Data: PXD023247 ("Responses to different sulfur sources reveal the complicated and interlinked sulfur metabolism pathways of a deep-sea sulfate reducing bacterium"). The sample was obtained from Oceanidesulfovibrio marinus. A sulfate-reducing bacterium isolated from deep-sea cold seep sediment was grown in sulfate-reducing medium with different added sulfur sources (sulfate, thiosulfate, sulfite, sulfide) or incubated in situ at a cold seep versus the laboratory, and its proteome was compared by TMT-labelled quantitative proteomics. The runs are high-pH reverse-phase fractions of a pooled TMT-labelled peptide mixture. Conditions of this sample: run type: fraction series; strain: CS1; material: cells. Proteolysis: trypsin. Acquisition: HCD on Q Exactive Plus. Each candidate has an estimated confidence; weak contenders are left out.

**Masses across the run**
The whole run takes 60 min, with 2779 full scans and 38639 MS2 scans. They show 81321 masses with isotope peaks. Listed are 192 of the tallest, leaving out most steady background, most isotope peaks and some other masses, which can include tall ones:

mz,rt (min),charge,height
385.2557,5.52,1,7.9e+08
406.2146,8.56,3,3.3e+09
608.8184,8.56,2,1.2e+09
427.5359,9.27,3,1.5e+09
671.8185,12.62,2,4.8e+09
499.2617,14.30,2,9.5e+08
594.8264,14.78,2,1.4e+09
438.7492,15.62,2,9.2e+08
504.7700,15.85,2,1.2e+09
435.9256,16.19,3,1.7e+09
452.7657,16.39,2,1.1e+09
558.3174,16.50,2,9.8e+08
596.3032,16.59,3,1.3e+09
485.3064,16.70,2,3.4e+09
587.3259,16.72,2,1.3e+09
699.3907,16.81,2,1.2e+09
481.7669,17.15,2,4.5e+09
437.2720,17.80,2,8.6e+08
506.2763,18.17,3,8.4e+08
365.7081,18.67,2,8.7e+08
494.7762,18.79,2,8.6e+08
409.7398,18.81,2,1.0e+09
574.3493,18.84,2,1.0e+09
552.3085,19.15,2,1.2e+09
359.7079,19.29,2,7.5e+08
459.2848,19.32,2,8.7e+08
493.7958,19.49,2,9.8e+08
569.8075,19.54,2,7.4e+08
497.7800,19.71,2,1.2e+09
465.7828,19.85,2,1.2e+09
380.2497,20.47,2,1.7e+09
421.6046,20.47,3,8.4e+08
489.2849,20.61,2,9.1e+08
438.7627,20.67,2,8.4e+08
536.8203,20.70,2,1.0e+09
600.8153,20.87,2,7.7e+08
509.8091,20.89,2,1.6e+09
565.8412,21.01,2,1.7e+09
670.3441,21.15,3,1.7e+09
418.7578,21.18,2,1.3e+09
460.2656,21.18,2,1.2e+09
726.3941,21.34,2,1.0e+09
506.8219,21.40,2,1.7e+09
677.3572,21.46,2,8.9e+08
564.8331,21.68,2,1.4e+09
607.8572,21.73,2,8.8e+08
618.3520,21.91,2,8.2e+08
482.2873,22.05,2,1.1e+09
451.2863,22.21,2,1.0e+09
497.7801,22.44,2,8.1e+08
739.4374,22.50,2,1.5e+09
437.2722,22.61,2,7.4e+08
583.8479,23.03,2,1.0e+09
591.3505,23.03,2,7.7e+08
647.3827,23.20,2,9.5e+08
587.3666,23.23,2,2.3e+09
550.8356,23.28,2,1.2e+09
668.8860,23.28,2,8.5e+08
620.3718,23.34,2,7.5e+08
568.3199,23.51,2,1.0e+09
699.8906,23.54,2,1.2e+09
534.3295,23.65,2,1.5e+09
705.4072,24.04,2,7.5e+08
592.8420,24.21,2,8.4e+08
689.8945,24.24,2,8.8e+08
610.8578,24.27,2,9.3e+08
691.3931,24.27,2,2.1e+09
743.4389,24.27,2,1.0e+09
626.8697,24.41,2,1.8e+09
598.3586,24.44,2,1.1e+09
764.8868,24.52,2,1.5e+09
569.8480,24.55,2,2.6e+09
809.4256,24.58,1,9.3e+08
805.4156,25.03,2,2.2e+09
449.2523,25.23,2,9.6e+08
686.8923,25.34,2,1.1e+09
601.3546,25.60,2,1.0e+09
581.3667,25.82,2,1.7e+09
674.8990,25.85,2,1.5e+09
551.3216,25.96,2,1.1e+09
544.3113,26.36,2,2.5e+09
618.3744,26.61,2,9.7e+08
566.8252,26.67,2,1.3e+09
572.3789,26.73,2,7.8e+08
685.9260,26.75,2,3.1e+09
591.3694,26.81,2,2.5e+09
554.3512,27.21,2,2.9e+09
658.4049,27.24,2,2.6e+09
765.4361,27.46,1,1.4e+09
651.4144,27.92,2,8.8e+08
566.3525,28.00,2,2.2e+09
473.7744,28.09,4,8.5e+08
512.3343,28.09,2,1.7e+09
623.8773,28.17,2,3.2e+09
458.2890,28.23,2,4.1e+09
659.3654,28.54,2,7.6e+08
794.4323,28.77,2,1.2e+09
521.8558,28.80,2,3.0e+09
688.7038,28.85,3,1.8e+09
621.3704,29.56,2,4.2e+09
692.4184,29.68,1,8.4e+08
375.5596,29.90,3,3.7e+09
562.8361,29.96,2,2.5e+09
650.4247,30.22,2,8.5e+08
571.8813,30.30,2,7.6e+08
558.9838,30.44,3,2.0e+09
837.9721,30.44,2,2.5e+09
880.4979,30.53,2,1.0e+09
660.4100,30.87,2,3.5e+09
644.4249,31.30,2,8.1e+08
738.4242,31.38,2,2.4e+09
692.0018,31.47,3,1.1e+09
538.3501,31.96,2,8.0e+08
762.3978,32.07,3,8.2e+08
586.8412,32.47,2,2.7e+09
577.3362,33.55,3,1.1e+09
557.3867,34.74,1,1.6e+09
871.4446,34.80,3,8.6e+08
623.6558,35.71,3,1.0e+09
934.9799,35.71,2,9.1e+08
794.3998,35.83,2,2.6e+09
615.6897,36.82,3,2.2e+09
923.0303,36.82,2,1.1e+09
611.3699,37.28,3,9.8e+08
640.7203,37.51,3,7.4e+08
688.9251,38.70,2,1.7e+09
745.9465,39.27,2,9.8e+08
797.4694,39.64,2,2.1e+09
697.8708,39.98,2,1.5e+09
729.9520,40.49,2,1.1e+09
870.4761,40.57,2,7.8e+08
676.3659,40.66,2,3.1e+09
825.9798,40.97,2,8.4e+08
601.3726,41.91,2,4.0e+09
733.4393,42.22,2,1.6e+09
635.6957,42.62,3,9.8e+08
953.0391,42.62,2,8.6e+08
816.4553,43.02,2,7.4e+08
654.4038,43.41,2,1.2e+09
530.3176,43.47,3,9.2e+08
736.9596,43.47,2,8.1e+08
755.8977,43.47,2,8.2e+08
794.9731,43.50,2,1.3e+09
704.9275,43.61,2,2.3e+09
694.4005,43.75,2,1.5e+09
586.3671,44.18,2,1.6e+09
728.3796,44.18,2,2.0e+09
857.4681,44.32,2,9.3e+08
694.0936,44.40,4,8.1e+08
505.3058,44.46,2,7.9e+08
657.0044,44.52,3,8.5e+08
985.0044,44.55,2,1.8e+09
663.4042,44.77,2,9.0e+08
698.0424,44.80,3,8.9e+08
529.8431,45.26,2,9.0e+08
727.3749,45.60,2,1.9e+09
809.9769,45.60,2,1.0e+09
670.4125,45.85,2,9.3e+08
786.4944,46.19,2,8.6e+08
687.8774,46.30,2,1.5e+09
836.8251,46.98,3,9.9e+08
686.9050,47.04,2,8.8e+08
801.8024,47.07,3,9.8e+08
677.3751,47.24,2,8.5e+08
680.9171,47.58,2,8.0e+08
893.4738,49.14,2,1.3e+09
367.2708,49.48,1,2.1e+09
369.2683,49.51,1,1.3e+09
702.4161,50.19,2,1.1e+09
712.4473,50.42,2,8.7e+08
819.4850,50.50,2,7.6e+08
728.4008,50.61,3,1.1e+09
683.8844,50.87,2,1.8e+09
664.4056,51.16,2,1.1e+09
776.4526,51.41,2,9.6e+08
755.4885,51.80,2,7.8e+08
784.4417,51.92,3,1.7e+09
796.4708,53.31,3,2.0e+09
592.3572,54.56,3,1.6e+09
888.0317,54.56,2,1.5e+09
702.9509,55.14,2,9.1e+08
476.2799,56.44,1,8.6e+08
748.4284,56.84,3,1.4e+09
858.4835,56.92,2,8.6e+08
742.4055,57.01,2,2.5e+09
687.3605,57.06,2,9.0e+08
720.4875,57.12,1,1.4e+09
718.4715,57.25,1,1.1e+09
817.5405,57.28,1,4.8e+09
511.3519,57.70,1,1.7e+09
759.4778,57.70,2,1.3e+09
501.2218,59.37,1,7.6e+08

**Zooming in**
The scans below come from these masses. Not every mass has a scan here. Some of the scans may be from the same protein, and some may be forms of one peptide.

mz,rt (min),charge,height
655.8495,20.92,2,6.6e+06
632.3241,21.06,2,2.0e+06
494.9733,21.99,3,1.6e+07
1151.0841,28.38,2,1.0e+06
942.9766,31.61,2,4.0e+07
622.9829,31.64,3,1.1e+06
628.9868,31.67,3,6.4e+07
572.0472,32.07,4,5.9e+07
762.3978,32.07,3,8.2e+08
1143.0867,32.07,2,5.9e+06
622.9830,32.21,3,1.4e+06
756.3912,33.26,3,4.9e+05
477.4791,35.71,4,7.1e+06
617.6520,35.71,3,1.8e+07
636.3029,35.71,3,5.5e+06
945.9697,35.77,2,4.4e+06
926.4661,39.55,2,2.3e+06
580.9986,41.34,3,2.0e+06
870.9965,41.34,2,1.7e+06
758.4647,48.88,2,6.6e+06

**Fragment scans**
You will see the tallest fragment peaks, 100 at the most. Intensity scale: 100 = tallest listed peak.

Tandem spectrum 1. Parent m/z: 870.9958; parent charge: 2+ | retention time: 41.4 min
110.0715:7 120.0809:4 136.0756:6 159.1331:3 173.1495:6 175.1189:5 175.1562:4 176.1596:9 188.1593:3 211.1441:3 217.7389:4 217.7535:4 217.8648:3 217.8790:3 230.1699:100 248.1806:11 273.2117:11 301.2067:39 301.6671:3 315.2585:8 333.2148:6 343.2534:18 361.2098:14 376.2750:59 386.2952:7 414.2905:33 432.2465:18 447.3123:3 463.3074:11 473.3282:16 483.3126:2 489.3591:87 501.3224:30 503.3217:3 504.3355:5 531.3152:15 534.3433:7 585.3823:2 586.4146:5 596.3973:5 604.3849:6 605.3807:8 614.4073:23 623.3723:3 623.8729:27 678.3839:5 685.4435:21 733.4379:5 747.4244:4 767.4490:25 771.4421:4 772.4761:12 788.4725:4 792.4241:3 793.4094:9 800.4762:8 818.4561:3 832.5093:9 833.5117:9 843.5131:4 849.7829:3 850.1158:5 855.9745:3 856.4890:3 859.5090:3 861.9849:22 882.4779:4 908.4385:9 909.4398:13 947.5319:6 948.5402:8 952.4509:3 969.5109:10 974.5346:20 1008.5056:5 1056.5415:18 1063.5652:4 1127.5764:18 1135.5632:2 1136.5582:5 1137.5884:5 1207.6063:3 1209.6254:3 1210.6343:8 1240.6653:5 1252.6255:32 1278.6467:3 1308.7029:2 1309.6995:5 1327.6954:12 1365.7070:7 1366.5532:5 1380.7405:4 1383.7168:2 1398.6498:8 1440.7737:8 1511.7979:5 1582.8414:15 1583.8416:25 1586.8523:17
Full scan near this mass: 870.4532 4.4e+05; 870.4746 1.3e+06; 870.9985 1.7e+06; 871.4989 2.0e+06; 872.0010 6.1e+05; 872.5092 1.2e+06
Assignment: [TMT6plex]-ALSLASSDYDLK[TMT6plex]
Match probability: 99%
Annotated peaks: {"376.2750": "y1", "489.3591": "y2", "604.3849": "y3", "767.4490": "y4", "882.4779": "y5", "969.5109": "y6", "1056.5415": "y7", "1127.5764": "y8", "1240.6653": "y9", "1327.6954": "y10", "1440.7737": "y11", "301.2067": "b1", "414.2905": "b2", "501.3224": "b3", "614.4073": "b4", "685.4435": "b5", "772.4761": "b6", "859.5090": "b7", "974.5346": "b8", "1137.5884": "b9", "1252.6255": "b10", "1365.7070": "b11", "483.3126": "b3-H2O", "596.3973": "b4-H2O", "273.2117": "a1", "386.2952": "a2", "473.3282": "a3", "586.4146": "a4", "861.9849": "prec-H2O++", "136.0756": "imm. Y", "230.1699": "cleaved tag"}

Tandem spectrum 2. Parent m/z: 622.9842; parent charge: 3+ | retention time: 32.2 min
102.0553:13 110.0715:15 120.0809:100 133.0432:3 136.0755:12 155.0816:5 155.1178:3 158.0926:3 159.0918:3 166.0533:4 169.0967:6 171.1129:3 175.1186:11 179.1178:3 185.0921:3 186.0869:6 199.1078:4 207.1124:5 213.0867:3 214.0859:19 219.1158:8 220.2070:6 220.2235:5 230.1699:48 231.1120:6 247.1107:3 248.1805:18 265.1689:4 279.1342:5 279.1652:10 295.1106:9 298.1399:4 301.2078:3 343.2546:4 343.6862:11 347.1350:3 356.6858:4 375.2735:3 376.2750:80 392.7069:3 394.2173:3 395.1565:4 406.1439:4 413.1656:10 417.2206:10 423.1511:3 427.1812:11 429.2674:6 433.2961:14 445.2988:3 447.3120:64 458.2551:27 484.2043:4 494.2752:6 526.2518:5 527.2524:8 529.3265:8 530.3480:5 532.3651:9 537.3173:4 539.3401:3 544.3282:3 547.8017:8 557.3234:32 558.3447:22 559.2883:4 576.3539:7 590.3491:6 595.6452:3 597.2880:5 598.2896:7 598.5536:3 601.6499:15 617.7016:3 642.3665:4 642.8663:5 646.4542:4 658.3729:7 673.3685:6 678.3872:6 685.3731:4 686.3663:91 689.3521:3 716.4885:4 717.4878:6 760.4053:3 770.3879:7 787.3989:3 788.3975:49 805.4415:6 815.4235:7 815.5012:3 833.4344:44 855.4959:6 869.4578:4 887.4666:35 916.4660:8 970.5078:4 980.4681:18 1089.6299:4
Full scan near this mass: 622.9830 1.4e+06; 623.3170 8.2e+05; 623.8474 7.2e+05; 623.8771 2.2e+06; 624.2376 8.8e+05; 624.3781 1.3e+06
Assignment: [TMT6plex]-NNVEFM[Oxidation]VDD[Dehydrated]EAK[TMT6plex]
Match probability: 70%
Also possible: [TMT6plex]-NNVEFM[Oxidation]VD[Dehydrated]DEAK[TMT6plex] (prob. 10%); [TMT6plex]-NNVEFM[Oxidation]VDDE[Dehydrated]AK[TMT6plex] (prob. 10%)
The doubt is over which residue is modified.
Annotated peaks under the best match: {"376.2750": "y1", "447.3120": "y2", "576.3539": "y3", "673.3685": "y4", "788.3975": "y5", "887.4666": "y6", "458.2551": "b2", "557.3234": "b3", "686.3663": "b4", "833.4344": "b5", "980.4681": "b6", "558.3447": "y3-H2O", "770.3879": "y5-H2O", "869.4578": "y6-H2O", "970.5078": "y7-CH4SO", "815.4235": "b5-H2O", "916.4660": "b6-CH4SO", "529.3265": "a3", "658.3729": "a4", "805.4415": "a5", "601.6499": "prec-CH4SO+++", "219.1158": "int. M[Oxidation]V-CO", "247.1107": "int. M[Oxidation]V", "295.1106": "int. FM[Oxidation]", "102.0553": "imm. E", "120.0809": "imm. F", "230.1699": "cleaved tag"}

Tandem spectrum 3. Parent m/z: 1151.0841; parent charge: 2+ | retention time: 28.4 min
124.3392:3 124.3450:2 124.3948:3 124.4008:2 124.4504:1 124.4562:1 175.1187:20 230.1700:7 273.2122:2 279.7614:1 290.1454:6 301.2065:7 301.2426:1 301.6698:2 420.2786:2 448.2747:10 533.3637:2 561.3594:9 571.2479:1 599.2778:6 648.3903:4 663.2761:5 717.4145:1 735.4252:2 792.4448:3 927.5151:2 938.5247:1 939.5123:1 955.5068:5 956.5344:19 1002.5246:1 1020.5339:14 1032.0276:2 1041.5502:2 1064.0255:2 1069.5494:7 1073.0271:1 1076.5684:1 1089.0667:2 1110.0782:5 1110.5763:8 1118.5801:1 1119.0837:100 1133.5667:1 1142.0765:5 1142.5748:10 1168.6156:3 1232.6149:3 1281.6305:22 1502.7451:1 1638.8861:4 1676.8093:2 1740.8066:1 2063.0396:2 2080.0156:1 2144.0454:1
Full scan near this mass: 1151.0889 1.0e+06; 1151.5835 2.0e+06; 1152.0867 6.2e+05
Assignment: [TMT6plex]-AFISSGYNPDK[TMT6plex]PM[Oxidation]EDR
Match probability: 99%
Annotated peaks: {"175.1187": "y1", "290.1454": "y2", "663.2761": "y5", "1020.5339": "y6", "1232.6149": "y8", "1740.8066": "y13", "301.2065": "b1", "448.2747": "b2", "561.3594": "b3", "648.3903": "b4", "735.4252": "b5", "792.4448": "b6", "955.5068": "b7", "1069.5494": "b8", "1281.6305": "b10", "1638.8861": "b11", "1064.0255": "b15++", "599.2778": "y5-CH4SO", "956.5344": "y6-CH4SO", "1002.5246": "y6-H2O", "1168.6156": "y8-CH4SO", "1502.7451": "y11-CH4SO", "1676.8093": "y13-CH4SO", "717.4145": "b5-H2O", "2063.0396": "b15-CH4SO", "273.2122": "a1", "420.2786": "a2", "533.3637": "a3", "927.5151": "a7", "1041.5502": "a8", "1119.0837": "prec-CH4SO++", "1142.0765": "prec-H2O++", "1142.5748": "prec-NH3++", "230.1700": "cleaved tag"}

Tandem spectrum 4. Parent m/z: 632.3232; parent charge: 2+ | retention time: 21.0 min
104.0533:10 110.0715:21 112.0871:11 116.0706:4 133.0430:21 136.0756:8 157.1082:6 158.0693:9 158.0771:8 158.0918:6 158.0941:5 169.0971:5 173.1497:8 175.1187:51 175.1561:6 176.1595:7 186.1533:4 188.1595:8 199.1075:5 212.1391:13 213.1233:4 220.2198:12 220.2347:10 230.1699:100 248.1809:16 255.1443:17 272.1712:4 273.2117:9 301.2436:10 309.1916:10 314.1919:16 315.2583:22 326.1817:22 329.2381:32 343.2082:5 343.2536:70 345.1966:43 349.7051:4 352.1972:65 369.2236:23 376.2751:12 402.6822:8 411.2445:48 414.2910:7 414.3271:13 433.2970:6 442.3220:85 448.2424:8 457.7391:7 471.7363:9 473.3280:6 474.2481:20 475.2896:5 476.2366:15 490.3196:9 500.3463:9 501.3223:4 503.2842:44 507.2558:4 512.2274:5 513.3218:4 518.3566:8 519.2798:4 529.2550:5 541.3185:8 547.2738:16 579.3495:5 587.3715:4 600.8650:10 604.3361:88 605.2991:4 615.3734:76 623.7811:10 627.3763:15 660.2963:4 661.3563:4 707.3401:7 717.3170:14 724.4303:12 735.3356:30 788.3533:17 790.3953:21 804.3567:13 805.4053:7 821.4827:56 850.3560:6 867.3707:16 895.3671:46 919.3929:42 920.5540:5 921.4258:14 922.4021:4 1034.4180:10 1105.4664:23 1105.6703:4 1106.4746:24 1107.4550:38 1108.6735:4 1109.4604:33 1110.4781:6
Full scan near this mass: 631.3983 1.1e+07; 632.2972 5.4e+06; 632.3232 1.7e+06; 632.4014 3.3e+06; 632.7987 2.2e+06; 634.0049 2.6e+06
Assignment: [TMT6plex]-LASC[Carbamidomethyl]EMPAR
Match probability: 98%
Annotated peaks: {"175.1187": "y1", "343.2082": "y3", "474.2481": "y4", "850.3560": "y7", "343.2536": "b1", "414.2910": "b2", "501.3223": "b3", "661.3563": "b4", "790.3953": "b5", "157.1082": "y1-H2O", "158.0918": "y1-NH3", "326.1817": "y3-NH3", "315.2583": "a1", "473.3280": "a3", "104.0533": "imm. M", "112.0871": "imm. R-NH3", "133.0430": "imm. C(cam)", "230.1699": "cleaved tag"}
Likely co-fragmented peptide: [TMT6plex]-DMAGMC[Carbamidomethyl]PPR [z=2] - y2 272.1712, y3 369.2236, b2 476.2366, y4 529.2550, b3 547.2738, y5 660.2963, y6 717.3170, b5 735.3356, y7 788.3533, b6 895.3671, y8 919.3929

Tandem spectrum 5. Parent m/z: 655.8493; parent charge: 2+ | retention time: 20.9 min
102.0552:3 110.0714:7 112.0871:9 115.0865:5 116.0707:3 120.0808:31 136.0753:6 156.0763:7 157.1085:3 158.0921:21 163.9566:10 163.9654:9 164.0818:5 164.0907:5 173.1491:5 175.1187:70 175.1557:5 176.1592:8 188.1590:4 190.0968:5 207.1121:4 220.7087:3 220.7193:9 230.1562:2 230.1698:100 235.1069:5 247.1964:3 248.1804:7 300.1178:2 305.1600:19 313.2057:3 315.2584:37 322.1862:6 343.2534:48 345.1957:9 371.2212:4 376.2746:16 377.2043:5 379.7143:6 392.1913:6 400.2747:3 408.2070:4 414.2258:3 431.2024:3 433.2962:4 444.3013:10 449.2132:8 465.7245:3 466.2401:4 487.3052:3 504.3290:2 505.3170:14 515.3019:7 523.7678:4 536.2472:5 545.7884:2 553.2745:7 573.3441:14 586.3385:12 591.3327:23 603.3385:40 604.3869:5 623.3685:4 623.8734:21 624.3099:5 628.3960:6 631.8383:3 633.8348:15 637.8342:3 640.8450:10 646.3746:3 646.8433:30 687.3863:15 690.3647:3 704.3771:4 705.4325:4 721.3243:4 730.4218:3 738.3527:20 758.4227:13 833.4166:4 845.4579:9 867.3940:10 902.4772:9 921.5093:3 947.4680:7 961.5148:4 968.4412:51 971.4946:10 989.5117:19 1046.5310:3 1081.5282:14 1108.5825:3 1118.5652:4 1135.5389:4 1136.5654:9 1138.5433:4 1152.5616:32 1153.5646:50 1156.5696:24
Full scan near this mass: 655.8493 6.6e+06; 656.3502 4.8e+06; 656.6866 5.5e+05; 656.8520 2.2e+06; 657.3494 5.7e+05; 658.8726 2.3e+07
Assignment: [TMT6plex]-ITENASGSFR
Match probability: 99%
Annotated peaks: {"175.1187": "y1", "322.1862": "y2", "466.2401": "y4", "553.2745": "y5", "624.3099": "y6", "738.3527": "y7", "867.3940": "y8", "968.4412": "y9", "343.2534": "b1", "444.3013": "b2", "573.3441": "b3", "687.3863": "b4", "758.4227": "b5", "845.4579": "b6", "902.4772": "b7", "989.5117": "b8", "157.1085": "y1-H2O", "158.0921": "y1-NH3", "305.1600": "y2-NH3", "392.1913": "y3-NH3", "449.2132": "y4-NH3", "536.2472": "y5-NH3", "721.3243": "y7-NH3", "971.4946": "b8-H2O", "1118.5652": "b9-H2O", "315.2584": "a1", "961.5148": "a8", "646.8433": "prec-H2O++", "207.1121": "int. SF-CO", "235.1069": "int. SF", "102.0552": "imm. E", "112.0871": "imm. R-NH3", "120.0808": "imm. F", "230.1698": "cleaved tag"}

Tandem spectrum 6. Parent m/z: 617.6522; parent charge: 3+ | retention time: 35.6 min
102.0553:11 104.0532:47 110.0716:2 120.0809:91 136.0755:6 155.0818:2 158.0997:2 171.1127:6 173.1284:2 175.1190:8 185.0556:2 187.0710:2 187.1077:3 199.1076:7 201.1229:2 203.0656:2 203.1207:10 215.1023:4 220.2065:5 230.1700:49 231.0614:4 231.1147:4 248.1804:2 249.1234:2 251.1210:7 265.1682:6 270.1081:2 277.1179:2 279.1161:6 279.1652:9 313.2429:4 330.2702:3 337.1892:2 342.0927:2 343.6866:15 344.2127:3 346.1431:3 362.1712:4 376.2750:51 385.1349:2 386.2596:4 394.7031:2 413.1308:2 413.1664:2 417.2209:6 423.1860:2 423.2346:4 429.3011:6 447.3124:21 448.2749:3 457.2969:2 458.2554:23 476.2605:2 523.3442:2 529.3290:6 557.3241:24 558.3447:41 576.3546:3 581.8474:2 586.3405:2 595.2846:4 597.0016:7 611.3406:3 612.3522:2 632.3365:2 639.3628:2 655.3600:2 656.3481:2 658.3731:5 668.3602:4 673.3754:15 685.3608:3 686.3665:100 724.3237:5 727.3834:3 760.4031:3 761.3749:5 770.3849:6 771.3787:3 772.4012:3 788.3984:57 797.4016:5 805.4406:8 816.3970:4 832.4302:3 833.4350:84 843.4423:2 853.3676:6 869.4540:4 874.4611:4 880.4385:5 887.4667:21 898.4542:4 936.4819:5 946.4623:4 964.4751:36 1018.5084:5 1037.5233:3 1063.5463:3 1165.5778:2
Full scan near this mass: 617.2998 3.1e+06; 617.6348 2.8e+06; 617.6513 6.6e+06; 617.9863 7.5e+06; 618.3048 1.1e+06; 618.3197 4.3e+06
Assignment: [TMT6plex]-NNVEFMVDD[Dehydrated]EAK[TMT6plex]
Match probability: 45%
Also possible: [TMT6plex]-NNVEFMVDDE[Dehydrated]AK[TMT6plex] (prob. 45%)
The doubt is over which residue is modified.
Annotated peaks under the best match: {"376.2750": "y1", "447.3124": "y2", "576.3546": "y3", "673.3754": "y4", "337.1892": "y4++", "788.3984": "y5", "394.7031": "y5++", "887.4667": "y6", "1018.5084": "y7", "1165.5778": "y8", "344.2127": "b1", "458.2554": "b2", "557.3241": "b3", "686.3665": "b4", "833.4350": "b5", "964.4751": "b6", "1063.5463": "b7", "429.3011": "y2-H2O", "558.3447": "y3-H2O", "655.3600": "y4-H2O", "656.3481": "y4-NH3", "770.3849": "y5-H2O", "771.3787": "y5-NH3", "869.4540": "y6-H2O", "668.3602": "b4-H2O", "946.4623": "b6-H2O", "529.3290": "a3", "658.3731": "a4", "805.4406": "a5", "936.4819": "a6", "187.1077": "int. VD-CO", "203.1207": "int. MV-CO", "215.1023": "int. VD", "231.1147": "int. MV", "249.1234": "int. EF-CO", "251.1210": "int. FM-CO", "277.1179": "int. EF", "279.1161": "int. FM", "342.0927": "int. DD[Dehydrated]E", "346.1431": "int. MVD", "413.1308": "int. DD[Dehydrated]EA", "102.0553": "imm. E", "104.0532": "imm. M", "120.0809": "imm. F", "230.1700": "cleaved tag"}

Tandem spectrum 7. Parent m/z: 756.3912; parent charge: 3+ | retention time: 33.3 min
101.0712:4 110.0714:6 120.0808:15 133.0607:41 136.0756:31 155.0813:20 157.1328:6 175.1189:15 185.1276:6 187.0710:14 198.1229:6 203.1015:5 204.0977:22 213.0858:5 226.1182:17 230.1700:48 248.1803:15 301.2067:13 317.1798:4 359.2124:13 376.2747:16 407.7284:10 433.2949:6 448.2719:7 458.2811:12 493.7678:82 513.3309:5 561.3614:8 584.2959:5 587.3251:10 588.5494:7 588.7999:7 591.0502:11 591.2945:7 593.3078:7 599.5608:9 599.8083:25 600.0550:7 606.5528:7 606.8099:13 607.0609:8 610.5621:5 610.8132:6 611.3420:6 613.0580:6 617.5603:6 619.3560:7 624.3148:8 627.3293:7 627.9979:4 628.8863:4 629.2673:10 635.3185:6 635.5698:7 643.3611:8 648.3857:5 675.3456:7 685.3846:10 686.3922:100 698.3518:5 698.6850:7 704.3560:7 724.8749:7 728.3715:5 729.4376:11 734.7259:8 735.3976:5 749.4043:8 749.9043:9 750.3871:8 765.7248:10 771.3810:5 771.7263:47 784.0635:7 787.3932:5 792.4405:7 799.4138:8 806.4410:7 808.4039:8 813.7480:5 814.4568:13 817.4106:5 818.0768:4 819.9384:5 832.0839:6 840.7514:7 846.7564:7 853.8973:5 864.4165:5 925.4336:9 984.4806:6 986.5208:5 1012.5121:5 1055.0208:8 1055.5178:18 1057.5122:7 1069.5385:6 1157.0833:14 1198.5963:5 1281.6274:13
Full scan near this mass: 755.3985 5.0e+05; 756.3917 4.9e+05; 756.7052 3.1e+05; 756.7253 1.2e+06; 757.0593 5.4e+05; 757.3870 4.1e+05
Assignment: [TMT6plex]-AFISSGYNPDK[TMT6plex]PMED[Dehydrated]R
Match probability: 50%
Also possible: [TMT6plex]-AFISSGYNPDK[TMT6plex]PME[Dehydrated]DR (prob. 40%)
The doubt is over which residue is modified.
Annotated peaks under the best match: {"175.1189": "y1", "629.2673": "y5", "986.5208": "y6", "493.7678": "y6++", "1198.5963": "y8", "599.8083": "y8++", "853.8973": "y13++", "301.2067": "b1", "448.2719": "b2", "561.3614": "b3", "648.3857": "b4", "792.4405": "b6", "1069.5385": "b8", "1281.6274": "b10", "819.9384": "b11++", "591.2945": "y8-NH3++", "750.3871": "prec-H2O+++", "120.0808": "imm. F", "136.0756": "imm. Y", "230.1700": "cleaved tag"}

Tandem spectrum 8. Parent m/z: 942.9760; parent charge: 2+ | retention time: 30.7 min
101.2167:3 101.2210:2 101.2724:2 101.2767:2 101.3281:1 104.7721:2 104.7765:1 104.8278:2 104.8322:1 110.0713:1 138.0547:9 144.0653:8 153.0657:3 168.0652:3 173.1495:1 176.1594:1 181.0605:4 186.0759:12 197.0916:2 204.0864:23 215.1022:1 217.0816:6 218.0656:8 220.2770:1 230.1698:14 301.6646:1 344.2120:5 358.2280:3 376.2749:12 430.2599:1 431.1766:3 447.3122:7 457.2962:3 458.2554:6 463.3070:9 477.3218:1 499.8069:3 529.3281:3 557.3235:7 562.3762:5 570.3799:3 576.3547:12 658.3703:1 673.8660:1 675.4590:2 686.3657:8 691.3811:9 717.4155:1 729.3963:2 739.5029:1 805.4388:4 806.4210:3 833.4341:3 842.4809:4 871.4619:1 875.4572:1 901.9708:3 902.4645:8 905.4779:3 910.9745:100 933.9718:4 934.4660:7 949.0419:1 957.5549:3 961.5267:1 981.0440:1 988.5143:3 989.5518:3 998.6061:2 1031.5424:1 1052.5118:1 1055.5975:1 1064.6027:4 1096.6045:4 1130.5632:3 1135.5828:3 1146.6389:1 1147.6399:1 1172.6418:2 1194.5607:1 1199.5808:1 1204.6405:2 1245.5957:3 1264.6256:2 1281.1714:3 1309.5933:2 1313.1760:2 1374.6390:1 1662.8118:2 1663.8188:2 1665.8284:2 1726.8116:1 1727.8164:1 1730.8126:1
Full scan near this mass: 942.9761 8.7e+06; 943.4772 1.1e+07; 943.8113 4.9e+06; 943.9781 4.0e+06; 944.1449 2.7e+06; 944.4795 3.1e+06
Assignment: [TMT6plex]-NNVEFM[Oxidation]VDDEAK[TMT6plex]
Match probability: 99%
Annotated peaks: {"376.2749": "y1", "447.3122": "y2", "576.3547": "y3", "691.3811": "y4", "905.4779": "y6", "1052.5118": "y7", "1199.5808": "y8", "344.2120": "b1", "458.2554": "b2", "557.3235": "b3", "686.3657": "b4", "833.4341": "b5", "1194.5607": "b8", "1309.5933": "b9", "988.5143": "y7-CH4SO", "1135.5828": "y8-CH4SO", "1264.6256": "y9-CH4SO", "1130.5632": "b8-CH4SO", "1245.5957": "b9-CH4SO", "1374.6390": "b10-CH4SO", "430.2599": "a2", "529.3281": "a3", "658.3703": "a4", "805.4388": "a5", "910.9745": "prec-CH4SO++", "933.9718": "prec-H2O++", "934.4660": "prec-NH3++", "230.1698": "cleaved tag"}

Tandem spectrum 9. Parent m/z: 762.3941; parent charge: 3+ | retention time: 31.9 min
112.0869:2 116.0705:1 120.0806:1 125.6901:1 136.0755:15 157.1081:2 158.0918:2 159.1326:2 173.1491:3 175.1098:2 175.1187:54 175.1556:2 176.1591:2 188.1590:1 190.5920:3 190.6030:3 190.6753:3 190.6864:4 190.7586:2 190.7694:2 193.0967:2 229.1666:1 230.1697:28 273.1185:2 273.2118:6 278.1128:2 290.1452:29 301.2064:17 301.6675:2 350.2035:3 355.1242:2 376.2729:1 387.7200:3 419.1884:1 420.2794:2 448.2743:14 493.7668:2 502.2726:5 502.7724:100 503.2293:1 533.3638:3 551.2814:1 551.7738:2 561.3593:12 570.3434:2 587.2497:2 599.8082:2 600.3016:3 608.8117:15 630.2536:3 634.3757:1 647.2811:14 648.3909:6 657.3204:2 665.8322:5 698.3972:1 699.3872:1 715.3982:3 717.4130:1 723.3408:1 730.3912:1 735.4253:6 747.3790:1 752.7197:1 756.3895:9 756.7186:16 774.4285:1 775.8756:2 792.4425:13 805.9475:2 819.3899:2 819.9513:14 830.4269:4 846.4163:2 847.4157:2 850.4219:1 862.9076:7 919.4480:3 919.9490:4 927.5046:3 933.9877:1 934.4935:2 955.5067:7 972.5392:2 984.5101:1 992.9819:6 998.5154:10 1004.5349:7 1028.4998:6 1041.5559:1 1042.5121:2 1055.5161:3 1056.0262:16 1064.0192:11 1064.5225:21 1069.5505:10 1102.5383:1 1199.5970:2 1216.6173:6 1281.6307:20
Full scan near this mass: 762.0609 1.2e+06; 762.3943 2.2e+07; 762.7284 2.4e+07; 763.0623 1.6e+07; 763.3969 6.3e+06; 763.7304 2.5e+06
Against scan 3, this peptide measures about 15.99 Da lighter. Shared peaks include that scan's b4, b5, b6, b7, b8, b10, y1 and y2. Shifted by that mass, divided by the ion's charge: that scan's b15++ to 1056.0262, y5 to 647.2811, y6 to 1004.5349, y8 to 1216.6173.
Assignment: [TMT6plex]-AFISSGYNPDK[TMT6plex]PMEDR
Match probability: 99%
Annotated peaks: {"175.1187": "y1", "290.1452": "y2", "419.1884": "y3", "647.2811": "y5", "1004.5349": "y6", "502.7724": "y6++", "1216.6173": "y8", "608.8117": "y8++", "665.8322": "y9++", "775.8756": "y11++", "819.3899": "y12++", "862.9076": "y13++", "919.4480": "y14++", "992.9819": "y15++", "301.2064": "b1", "448.2743": "b2", "561.3593": "b3", "648.3909": "b4", "735.4253": "b5", "792.4425": "b6", "955.5067": "b7", "1069.5505": "b8", "1281.6307": "b10", "819.9513": "b11++", "933.9877": "b13++", "998.5154": "b14++", "1056.0262": "b15++", "157.1081": "y1-H2O", "158.0918": "y1-NH3", "273.1185": "y2-NH3", "630.2536": "y5-NH3", "493.7668": "y6-H2O++", "1102.5383": "y7-NH3", "551.2814": "y7-H2O++", "551.7738": "y7-NH3++", "1199.5970": "y8-NH3", "599.8082": "y8-H2O++", "600.3016": "y8-NH3++", "657.3204": "y9-NH3++", "717.4130": "b5-H2O", "774.4285": "b6-H2O", "273.2118": "a1", "420.2794": "a2", "533.3638": "a3", "1041.5559": "a8", "756.3895": "prec-H2O+++", "756.7186": "prec-NH3+++", "278.1128": "int. YN", "570.3434": "int. PDK[TMT6plex]", "715.3982": "int. K[TMT6plex]PME", "112.0869": "imm. R-NH3", "120.0806": "imm. F", "136.0755": "imm. Y", "230.1697": "cleaved tag", "919.9490": "y14++ iso1", "934.4935": "b13++ iso1"}

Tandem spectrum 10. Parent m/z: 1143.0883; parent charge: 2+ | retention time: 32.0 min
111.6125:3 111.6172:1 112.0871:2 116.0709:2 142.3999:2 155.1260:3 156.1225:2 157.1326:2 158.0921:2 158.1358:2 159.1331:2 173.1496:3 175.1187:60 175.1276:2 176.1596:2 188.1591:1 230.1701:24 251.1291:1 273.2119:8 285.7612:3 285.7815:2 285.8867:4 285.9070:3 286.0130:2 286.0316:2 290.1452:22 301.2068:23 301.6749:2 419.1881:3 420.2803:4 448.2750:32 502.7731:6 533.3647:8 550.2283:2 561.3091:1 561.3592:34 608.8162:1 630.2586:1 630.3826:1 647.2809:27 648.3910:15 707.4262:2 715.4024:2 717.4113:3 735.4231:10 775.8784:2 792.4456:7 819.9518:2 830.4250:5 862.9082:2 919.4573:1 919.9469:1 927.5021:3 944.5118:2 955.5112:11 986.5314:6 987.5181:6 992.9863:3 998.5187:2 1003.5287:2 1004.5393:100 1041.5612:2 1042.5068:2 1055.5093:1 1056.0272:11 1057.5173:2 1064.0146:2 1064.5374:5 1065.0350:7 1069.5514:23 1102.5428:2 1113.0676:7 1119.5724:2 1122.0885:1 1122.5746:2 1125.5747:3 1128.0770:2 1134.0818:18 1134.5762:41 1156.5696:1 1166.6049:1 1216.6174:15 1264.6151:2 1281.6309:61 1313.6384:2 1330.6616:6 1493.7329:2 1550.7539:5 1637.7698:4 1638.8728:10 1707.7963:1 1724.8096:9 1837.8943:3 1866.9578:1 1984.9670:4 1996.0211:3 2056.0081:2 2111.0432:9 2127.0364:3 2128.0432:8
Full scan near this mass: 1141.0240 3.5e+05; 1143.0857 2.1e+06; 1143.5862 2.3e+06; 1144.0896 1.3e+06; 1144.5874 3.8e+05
The same neutral mass as scan 9, at another charge and at about the same time. Shared peaks include that scan's y5, y6, y8, y8++, y11++, y13++, y14++ and y15++.
Assignment: [TMT6plex]-AFISSGYNPDK[TMT6plex]PMEDR
Match probability: 99%
Annotated peaks: {"175.1187": "y1", "290.1452": "y2", "419.1881": "y3", "550.2283": "y4", "647.2809": "y5", "1004.5393": "y6", "1119.5724": "y7", "1216.6174": "y8", "608.8162": "y8++", "1330.6616": "y9", "1493.7329": "y10", "1550.7539": "y11", "775.8784": "y11++", "1637.7698": "y12", "1724.8096": "y13", "862.9082": "y13++", "1837.8943": "y14", "919.4573": "y14++", "1984.9670": "y15", "992.9863": "y15++", "301.2068": "b1", "448.2750": "b2", "561.3592": "b3", "648.3910": "b4", "735.4231": "b5", "792.4456": "b6", "955.5112": "b7", "1069.5514": "b8", "1166.6049": "b9", "1281.6309": "b10", "819.9518": "b11++", "1996.0211": "b14", "998.5187": "b14++", "2111.0432": "b15", "1056.0272": "b15++", "158.0921": "y1-NH3", "630.2586": "y5-NH3", "986.5314": "y6-H2O", "987.5181": "y6-NH3", "1102.5428": "y7-NH3", "1313.6384": "y9-NH3", "1707.7963": "y13-NH3", "630.3826": "b4-H2O", "717.4113": "b5-H2O", "1264.6151": "b10-NH3", "273.2119": "a1", "420.2803": "a2", "533.3647": "a3", "707.4262": "a5", "1041.5612": "a8", "1134.0818": "prec-H2O++", "1134.5762": "prec-NH3++", "715.4024": "int. K[TMT6plex]PME", "112.0871": "imm. R-NH3", "230.1701": "cleaved tag"}

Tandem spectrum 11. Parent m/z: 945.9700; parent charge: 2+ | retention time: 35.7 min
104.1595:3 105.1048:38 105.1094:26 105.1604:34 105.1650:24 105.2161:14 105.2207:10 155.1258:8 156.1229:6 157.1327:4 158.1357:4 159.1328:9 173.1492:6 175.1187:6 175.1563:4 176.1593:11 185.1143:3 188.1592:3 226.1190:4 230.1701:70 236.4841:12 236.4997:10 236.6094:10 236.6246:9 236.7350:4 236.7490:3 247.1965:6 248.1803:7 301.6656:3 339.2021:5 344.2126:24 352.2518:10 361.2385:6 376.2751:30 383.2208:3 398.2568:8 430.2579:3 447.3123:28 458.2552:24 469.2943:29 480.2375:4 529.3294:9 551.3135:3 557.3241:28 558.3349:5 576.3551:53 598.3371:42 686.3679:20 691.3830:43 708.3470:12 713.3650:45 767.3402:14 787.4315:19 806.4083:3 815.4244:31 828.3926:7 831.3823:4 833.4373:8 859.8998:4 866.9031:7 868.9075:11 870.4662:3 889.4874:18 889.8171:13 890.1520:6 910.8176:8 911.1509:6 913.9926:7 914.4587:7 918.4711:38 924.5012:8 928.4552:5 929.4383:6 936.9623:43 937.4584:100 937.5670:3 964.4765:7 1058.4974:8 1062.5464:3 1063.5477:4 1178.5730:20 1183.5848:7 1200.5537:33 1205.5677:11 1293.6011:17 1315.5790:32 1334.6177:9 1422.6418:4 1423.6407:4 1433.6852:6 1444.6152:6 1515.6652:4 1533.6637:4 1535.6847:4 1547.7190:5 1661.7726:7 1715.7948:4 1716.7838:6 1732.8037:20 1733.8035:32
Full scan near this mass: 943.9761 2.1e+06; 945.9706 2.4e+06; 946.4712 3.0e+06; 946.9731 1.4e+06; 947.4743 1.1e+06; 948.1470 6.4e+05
Against scan 8, the neutral mass is about 5.99 Da heavier. The peaks in common include that scan's b2, b3, b4, b5, y1, y2, y3 and y4. Shifted by that mass: that scan's b8 to 1200.5537, b9 to 1315.5790, y7 to 1058.4974, y8 to 1205.5677.
Assignment: [TMT6plex]-NNVEFMVDDEAK[TMT6plex] plus a sodium ion in place of a proton (+21.982 Da), site not determined
Match probability: 90%
Annotated peaks: {"376.2751": "y1", "447.3123": "y2", "576.3551": "y3", "691.3830": "y4", "828.3926": "y5", "1058.4974": "y7", "1205.5677": "y8", "1334.6177": "y9", "1433.6852": "y10", "1547.7190": "y11", "344.2126": "b1", "458.2552": "b2", "557.3241": "b3", "686.3679": "b4", "833.4373": "b5", "964.4765": "b6", "1063.5477": "b7", "1200.5537": "b8", "1315.5790": "b9", "1444.6152": "b10", "1515.6652": "b11", "815.4244": "b5-H2O", "430.2579": "a2", "529.3294": "a3", "936.9623": "prec-H2O++", "937.4584": "prec-NH3++", "230.1701": "cleaved tag"}

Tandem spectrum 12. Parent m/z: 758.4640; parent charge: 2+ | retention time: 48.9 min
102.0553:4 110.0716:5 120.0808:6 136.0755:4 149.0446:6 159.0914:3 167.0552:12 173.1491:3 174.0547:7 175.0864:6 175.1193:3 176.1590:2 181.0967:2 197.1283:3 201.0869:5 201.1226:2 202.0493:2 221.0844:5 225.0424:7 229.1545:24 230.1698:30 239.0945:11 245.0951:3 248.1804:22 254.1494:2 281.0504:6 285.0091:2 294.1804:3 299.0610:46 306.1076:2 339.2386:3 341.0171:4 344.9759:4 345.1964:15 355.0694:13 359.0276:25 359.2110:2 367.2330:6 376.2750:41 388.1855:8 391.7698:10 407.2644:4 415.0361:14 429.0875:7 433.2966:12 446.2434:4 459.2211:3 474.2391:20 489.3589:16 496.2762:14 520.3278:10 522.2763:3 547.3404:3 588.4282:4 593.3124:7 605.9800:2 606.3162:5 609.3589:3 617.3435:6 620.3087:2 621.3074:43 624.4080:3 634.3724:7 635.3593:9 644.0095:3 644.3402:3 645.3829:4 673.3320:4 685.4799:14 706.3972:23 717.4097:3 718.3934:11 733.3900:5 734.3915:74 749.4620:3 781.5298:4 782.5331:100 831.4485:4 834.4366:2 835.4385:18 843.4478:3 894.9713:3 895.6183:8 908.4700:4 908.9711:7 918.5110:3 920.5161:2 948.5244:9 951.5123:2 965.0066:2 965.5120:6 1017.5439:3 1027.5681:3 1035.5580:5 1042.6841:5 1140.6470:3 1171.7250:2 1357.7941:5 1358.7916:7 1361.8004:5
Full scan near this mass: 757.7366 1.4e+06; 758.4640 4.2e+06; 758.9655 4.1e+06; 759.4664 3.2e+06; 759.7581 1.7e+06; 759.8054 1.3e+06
Assignment: [TMT6plex]-DEFLPPVIK[TMT6plex]
Match probability: 99%
Annotated peaks: {"376.2750": "y1", "489.3589": "y2", "588.4282": "y3", "685.4799": "y4", "782.5331": "y5", "391.7698": "y5++", "895.6183": "y6", "1042.6841": "y7", "1171.7250": "y8", "345.1964": "b1", "474.2391": "b2", "621.3074": "b3", "734.3915": "b4", "831.4485": "b5", "1027.5681": "b7", "1140.6470": "b8", "446.2434": "a2", "593.3124": "a3", "706.3972": "a4", "749.4620": "prec-H2O++", "197.1283": "int. PV", "294.1804": "int. PPV", "407.2644": "int. LPPV", "102.0553": "imm. E", "120.0808": "imm. F", "230.1698": "cleaved tag"}

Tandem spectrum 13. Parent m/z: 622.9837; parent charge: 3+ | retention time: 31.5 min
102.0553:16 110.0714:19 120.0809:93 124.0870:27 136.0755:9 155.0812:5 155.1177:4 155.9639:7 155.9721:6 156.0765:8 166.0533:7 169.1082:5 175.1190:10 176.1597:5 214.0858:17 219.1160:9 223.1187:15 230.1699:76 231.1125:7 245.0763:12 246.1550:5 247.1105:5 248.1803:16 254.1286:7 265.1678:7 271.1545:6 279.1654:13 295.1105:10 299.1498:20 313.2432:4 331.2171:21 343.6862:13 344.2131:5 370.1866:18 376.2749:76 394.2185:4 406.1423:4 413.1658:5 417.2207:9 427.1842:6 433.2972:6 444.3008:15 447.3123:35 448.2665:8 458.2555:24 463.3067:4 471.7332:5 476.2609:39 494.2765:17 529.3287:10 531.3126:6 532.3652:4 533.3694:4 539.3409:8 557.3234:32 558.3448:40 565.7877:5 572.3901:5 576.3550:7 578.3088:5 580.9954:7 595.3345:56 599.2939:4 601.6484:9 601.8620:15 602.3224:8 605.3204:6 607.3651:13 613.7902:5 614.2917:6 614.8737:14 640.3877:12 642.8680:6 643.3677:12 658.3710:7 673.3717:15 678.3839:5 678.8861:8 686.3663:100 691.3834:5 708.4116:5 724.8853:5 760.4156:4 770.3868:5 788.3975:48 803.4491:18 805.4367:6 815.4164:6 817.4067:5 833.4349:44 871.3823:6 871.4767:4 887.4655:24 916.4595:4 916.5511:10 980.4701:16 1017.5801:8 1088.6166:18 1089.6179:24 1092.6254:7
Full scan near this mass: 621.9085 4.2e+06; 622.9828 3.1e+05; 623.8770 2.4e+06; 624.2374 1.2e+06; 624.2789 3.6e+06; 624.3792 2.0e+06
Assignment: no peptide assigned

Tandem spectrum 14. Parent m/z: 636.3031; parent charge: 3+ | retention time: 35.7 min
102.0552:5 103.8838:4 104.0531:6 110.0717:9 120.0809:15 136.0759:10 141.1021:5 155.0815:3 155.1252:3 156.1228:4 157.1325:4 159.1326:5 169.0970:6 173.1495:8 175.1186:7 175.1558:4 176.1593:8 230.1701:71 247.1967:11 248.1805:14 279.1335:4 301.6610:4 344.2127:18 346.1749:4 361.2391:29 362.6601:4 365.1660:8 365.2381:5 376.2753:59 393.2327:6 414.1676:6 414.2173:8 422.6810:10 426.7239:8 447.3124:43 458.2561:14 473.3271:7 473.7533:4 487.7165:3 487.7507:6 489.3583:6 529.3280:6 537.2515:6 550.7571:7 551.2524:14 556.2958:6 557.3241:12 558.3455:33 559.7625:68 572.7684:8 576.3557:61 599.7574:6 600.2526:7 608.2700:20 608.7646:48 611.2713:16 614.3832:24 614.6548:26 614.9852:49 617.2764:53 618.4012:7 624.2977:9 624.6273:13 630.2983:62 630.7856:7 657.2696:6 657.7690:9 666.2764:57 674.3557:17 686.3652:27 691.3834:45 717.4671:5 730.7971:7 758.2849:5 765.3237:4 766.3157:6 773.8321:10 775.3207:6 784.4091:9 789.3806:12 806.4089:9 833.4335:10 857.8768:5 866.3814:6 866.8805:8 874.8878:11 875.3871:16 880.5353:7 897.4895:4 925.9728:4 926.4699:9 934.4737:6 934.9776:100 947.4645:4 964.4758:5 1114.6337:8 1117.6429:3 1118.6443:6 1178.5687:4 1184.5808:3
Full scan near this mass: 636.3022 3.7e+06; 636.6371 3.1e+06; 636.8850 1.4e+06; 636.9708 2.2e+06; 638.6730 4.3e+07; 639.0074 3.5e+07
Relative to scan 11, this peptide measures about 15.96 Da heavier. Recurring here: that scan's b3, b4, b5, b6, y1, y2, y3 and y4.
Assignment: [TMT6plex]-NNVEFMVDDEAK[TMT6plex] + a calcium ion in place of two protons (+37.947 Da) (site open)
Match probability: 90%
Annotated peaks: {"376.2753": "y1", "447.3124": "y2", "576.3557": "y3", "691.3834": "y4", "422.6810": "y5++", "611.2713": "y8++", "344.2127": "b1", "458.2561": "b2", "557.3241": "b3", "686.3652": "b4", "833.4335": "b5", "964.4758": "b6", "558.3455": "y3-H2O", "674.3557": "y4-NH3", "414.1676": "y5-NH3++", "773.8321": "y11-NH3++", "529.3280": "a3", "630.2983": "prec-H2O+++", "102.0552": "imm. E", "104.0531": "imm. M", "120.0809": "imm. F", "230.1701": "cleaved tag"}

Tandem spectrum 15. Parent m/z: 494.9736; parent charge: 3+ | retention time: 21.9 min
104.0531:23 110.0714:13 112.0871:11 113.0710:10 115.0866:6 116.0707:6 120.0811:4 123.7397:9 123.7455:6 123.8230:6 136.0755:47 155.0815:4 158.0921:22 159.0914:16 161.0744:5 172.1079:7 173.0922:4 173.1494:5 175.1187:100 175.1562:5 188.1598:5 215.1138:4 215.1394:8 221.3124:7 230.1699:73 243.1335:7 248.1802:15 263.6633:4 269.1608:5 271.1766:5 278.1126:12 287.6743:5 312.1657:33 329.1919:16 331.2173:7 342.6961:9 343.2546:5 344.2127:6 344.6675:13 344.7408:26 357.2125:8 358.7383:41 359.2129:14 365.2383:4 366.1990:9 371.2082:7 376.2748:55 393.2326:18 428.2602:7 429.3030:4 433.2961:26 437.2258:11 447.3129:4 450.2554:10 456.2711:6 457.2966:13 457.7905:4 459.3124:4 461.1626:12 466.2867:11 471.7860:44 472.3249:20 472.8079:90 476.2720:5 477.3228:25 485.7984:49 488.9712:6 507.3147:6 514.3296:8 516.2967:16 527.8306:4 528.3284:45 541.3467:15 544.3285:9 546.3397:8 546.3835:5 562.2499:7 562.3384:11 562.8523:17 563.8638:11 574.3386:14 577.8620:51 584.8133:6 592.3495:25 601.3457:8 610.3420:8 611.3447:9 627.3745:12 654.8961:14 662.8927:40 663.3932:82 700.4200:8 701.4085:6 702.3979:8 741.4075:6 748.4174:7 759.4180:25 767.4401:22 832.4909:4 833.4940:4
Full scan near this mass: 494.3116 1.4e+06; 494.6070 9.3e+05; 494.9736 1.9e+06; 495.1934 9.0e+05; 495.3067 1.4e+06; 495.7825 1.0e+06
Assignment: not identified

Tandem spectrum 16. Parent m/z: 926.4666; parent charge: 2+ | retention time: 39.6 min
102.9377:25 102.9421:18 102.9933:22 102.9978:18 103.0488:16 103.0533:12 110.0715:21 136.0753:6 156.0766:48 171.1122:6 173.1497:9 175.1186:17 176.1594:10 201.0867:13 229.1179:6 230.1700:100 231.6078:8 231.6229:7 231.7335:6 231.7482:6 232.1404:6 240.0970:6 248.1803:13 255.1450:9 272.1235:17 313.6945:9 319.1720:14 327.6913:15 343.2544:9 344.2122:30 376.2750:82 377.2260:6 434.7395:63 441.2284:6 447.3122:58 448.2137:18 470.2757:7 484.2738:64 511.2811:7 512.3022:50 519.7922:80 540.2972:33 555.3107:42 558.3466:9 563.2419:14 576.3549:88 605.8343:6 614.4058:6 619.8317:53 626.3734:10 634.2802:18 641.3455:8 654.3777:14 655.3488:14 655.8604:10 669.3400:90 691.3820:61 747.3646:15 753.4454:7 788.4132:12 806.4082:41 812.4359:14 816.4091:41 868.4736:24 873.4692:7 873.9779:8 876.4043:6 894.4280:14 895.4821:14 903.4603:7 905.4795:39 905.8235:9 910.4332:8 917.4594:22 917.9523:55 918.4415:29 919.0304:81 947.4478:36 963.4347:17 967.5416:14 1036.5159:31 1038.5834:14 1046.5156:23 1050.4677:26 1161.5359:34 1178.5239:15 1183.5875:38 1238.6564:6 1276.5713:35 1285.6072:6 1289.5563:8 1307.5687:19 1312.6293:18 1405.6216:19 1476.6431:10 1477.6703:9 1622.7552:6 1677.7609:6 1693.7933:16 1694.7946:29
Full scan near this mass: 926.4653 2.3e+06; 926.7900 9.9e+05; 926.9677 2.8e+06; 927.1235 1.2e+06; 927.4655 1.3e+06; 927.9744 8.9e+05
Compared with scan 8, this peptide measures about 33.02 Da lighter. Recurring here: that scan's b1, y1, y2, y3, y4 and y6. Moved by the same mass: that scan's b8 to 1161.5359, b9 to 1276.5713.
Assignment: [TMT6plex]-NN[Ammonia-loss]VEFMVDDEAK[TMT6plex]
Match probability: 75%
Annotated peaks: {"376.2750": "y1", "447.3122": "y2", "576.3549": "y3", "691.3820": "y4", "806.4082": "y5", "905.4795": "y6", "1036.5159": "y7", "1183.5875": "y8", "1312.6293": "y9", "344.2122": "b1", "441.2284": "b2", "540.2972": "b3", "669.3400": "b4", "816.4091": "b5", "947.4478": "b6", "1046.5156": "b7", "1161.5359": "b8", "1276.5713": "b9", "1405.6216": "b10", "1476.6431": "b11", "558.3466": "y3-H2O", "512.3022": "a3", "641.3455": "a4", "788.4132": "a5", "917.4594": "prec-H2O++", "917.9523": "prec-NH3++", "201.0867": "int. EA", "229.1179": "int. VE", "230.1700": "cleaved tag"}

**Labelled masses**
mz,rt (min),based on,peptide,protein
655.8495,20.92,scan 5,[TMT6plex]-ITENASGSFR,histidine kinase (A0ABX6NN41)
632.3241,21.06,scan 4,[TMT6plex]-LASC[Carbamidomethyl]EMPAR,histidine kinase (A0ABX6NN41)
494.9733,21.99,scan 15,unknown,-
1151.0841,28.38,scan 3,[TMT6plex]-AFISSGYNPDK[TMT6plex]PM[Oxidation]EDR,dsrB
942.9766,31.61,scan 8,[TMT6plex]-NNVEFM[Oxidation]VDDEAK[TMT6plex],dsrB
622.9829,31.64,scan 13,unknown,-
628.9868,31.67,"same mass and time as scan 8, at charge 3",[TMT6plex]-NNVEFM[Oxidation]VDDEAK[TMT6plex],dsrB
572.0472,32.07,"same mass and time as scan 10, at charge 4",[TMT6plex]-AFISSGYNPDK[TMT6plex]PMEDR,dsrB
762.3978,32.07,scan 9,[TMT6plex]-AFISSGYNPDK[TMT6plex]PMEDR,dsrB
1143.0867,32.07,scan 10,[TMT6plex]-AFISSGYNPDK[TMT6plex]PMEDR,dsrB
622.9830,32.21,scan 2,[TMT6plex]-NNVEFM[Oxidation]VDD[Dehydrated]EAK[TMT6plex] (site uncertain),dsrB
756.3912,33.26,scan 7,[TMT6plex]-AFISSGYNPDK[TMT6plex]PMED[Dehydrated]R (site uncertain),dsrB
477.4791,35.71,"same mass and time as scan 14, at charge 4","[TMT6plex]-NNVEFMVDDEAK[TMT6plex] and a calcium ion in place of two protons (+37.947 Da), position not fixed by the fragments",dsrB
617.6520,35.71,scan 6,[TMT6plex]-NNVEFMVDD[Dehydrated]EAK[TMT6plex] (site uncertain),dsrB
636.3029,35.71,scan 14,[TMT6plex]-NNVEFMVDDEAK[TMT6plex] with a calcium ion in place of two protons (+37.947 Da) (unlocalised),dsrB
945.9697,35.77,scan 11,[TMT6plex]-NNVEFMVDDEAK[TMT6plex] + a sodium ion in place of a proton (+21.982 Da) (site open),dsrB
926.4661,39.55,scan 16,[TMT6plex]-NN[Ammonia-loss]VEFMVDDEAK[TMT6plex] (uncertain),"dsrB, if the peptide is right"
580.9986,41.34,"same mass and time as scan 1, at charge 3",[TMT6plex]-ALSLASSDYDLK[TMT6plex],histidine kinase (A0ABX6NN41)
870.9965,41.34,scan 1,[TMT6plex]-ALSLASSDYDLK[TMT6plex],histidine kinase (A0ABX6NN41)
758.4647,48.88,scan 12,[TMT6plex]-DEFLPPVIK[TMT6plex],dsrB

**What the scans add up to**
- Scans 1, 4 and 5: 3 peptides of histidine kinase (E8L03_19945, A0ABX6NN41). These scans cover residues 278-287, 507-515 and 790-801 of its 946 residues.
- Scans 2, 3, 6, 7, 8, 9, 10, 11, 12 and 14: 3 peptides of Dissimilatory-type sulfite reductase subunit beta (dsrB, A0A6P1ZKV4). These scans cover residues 2-17, 27-35 and 99-110 of its 386 residues. Scan 16 may belong here too.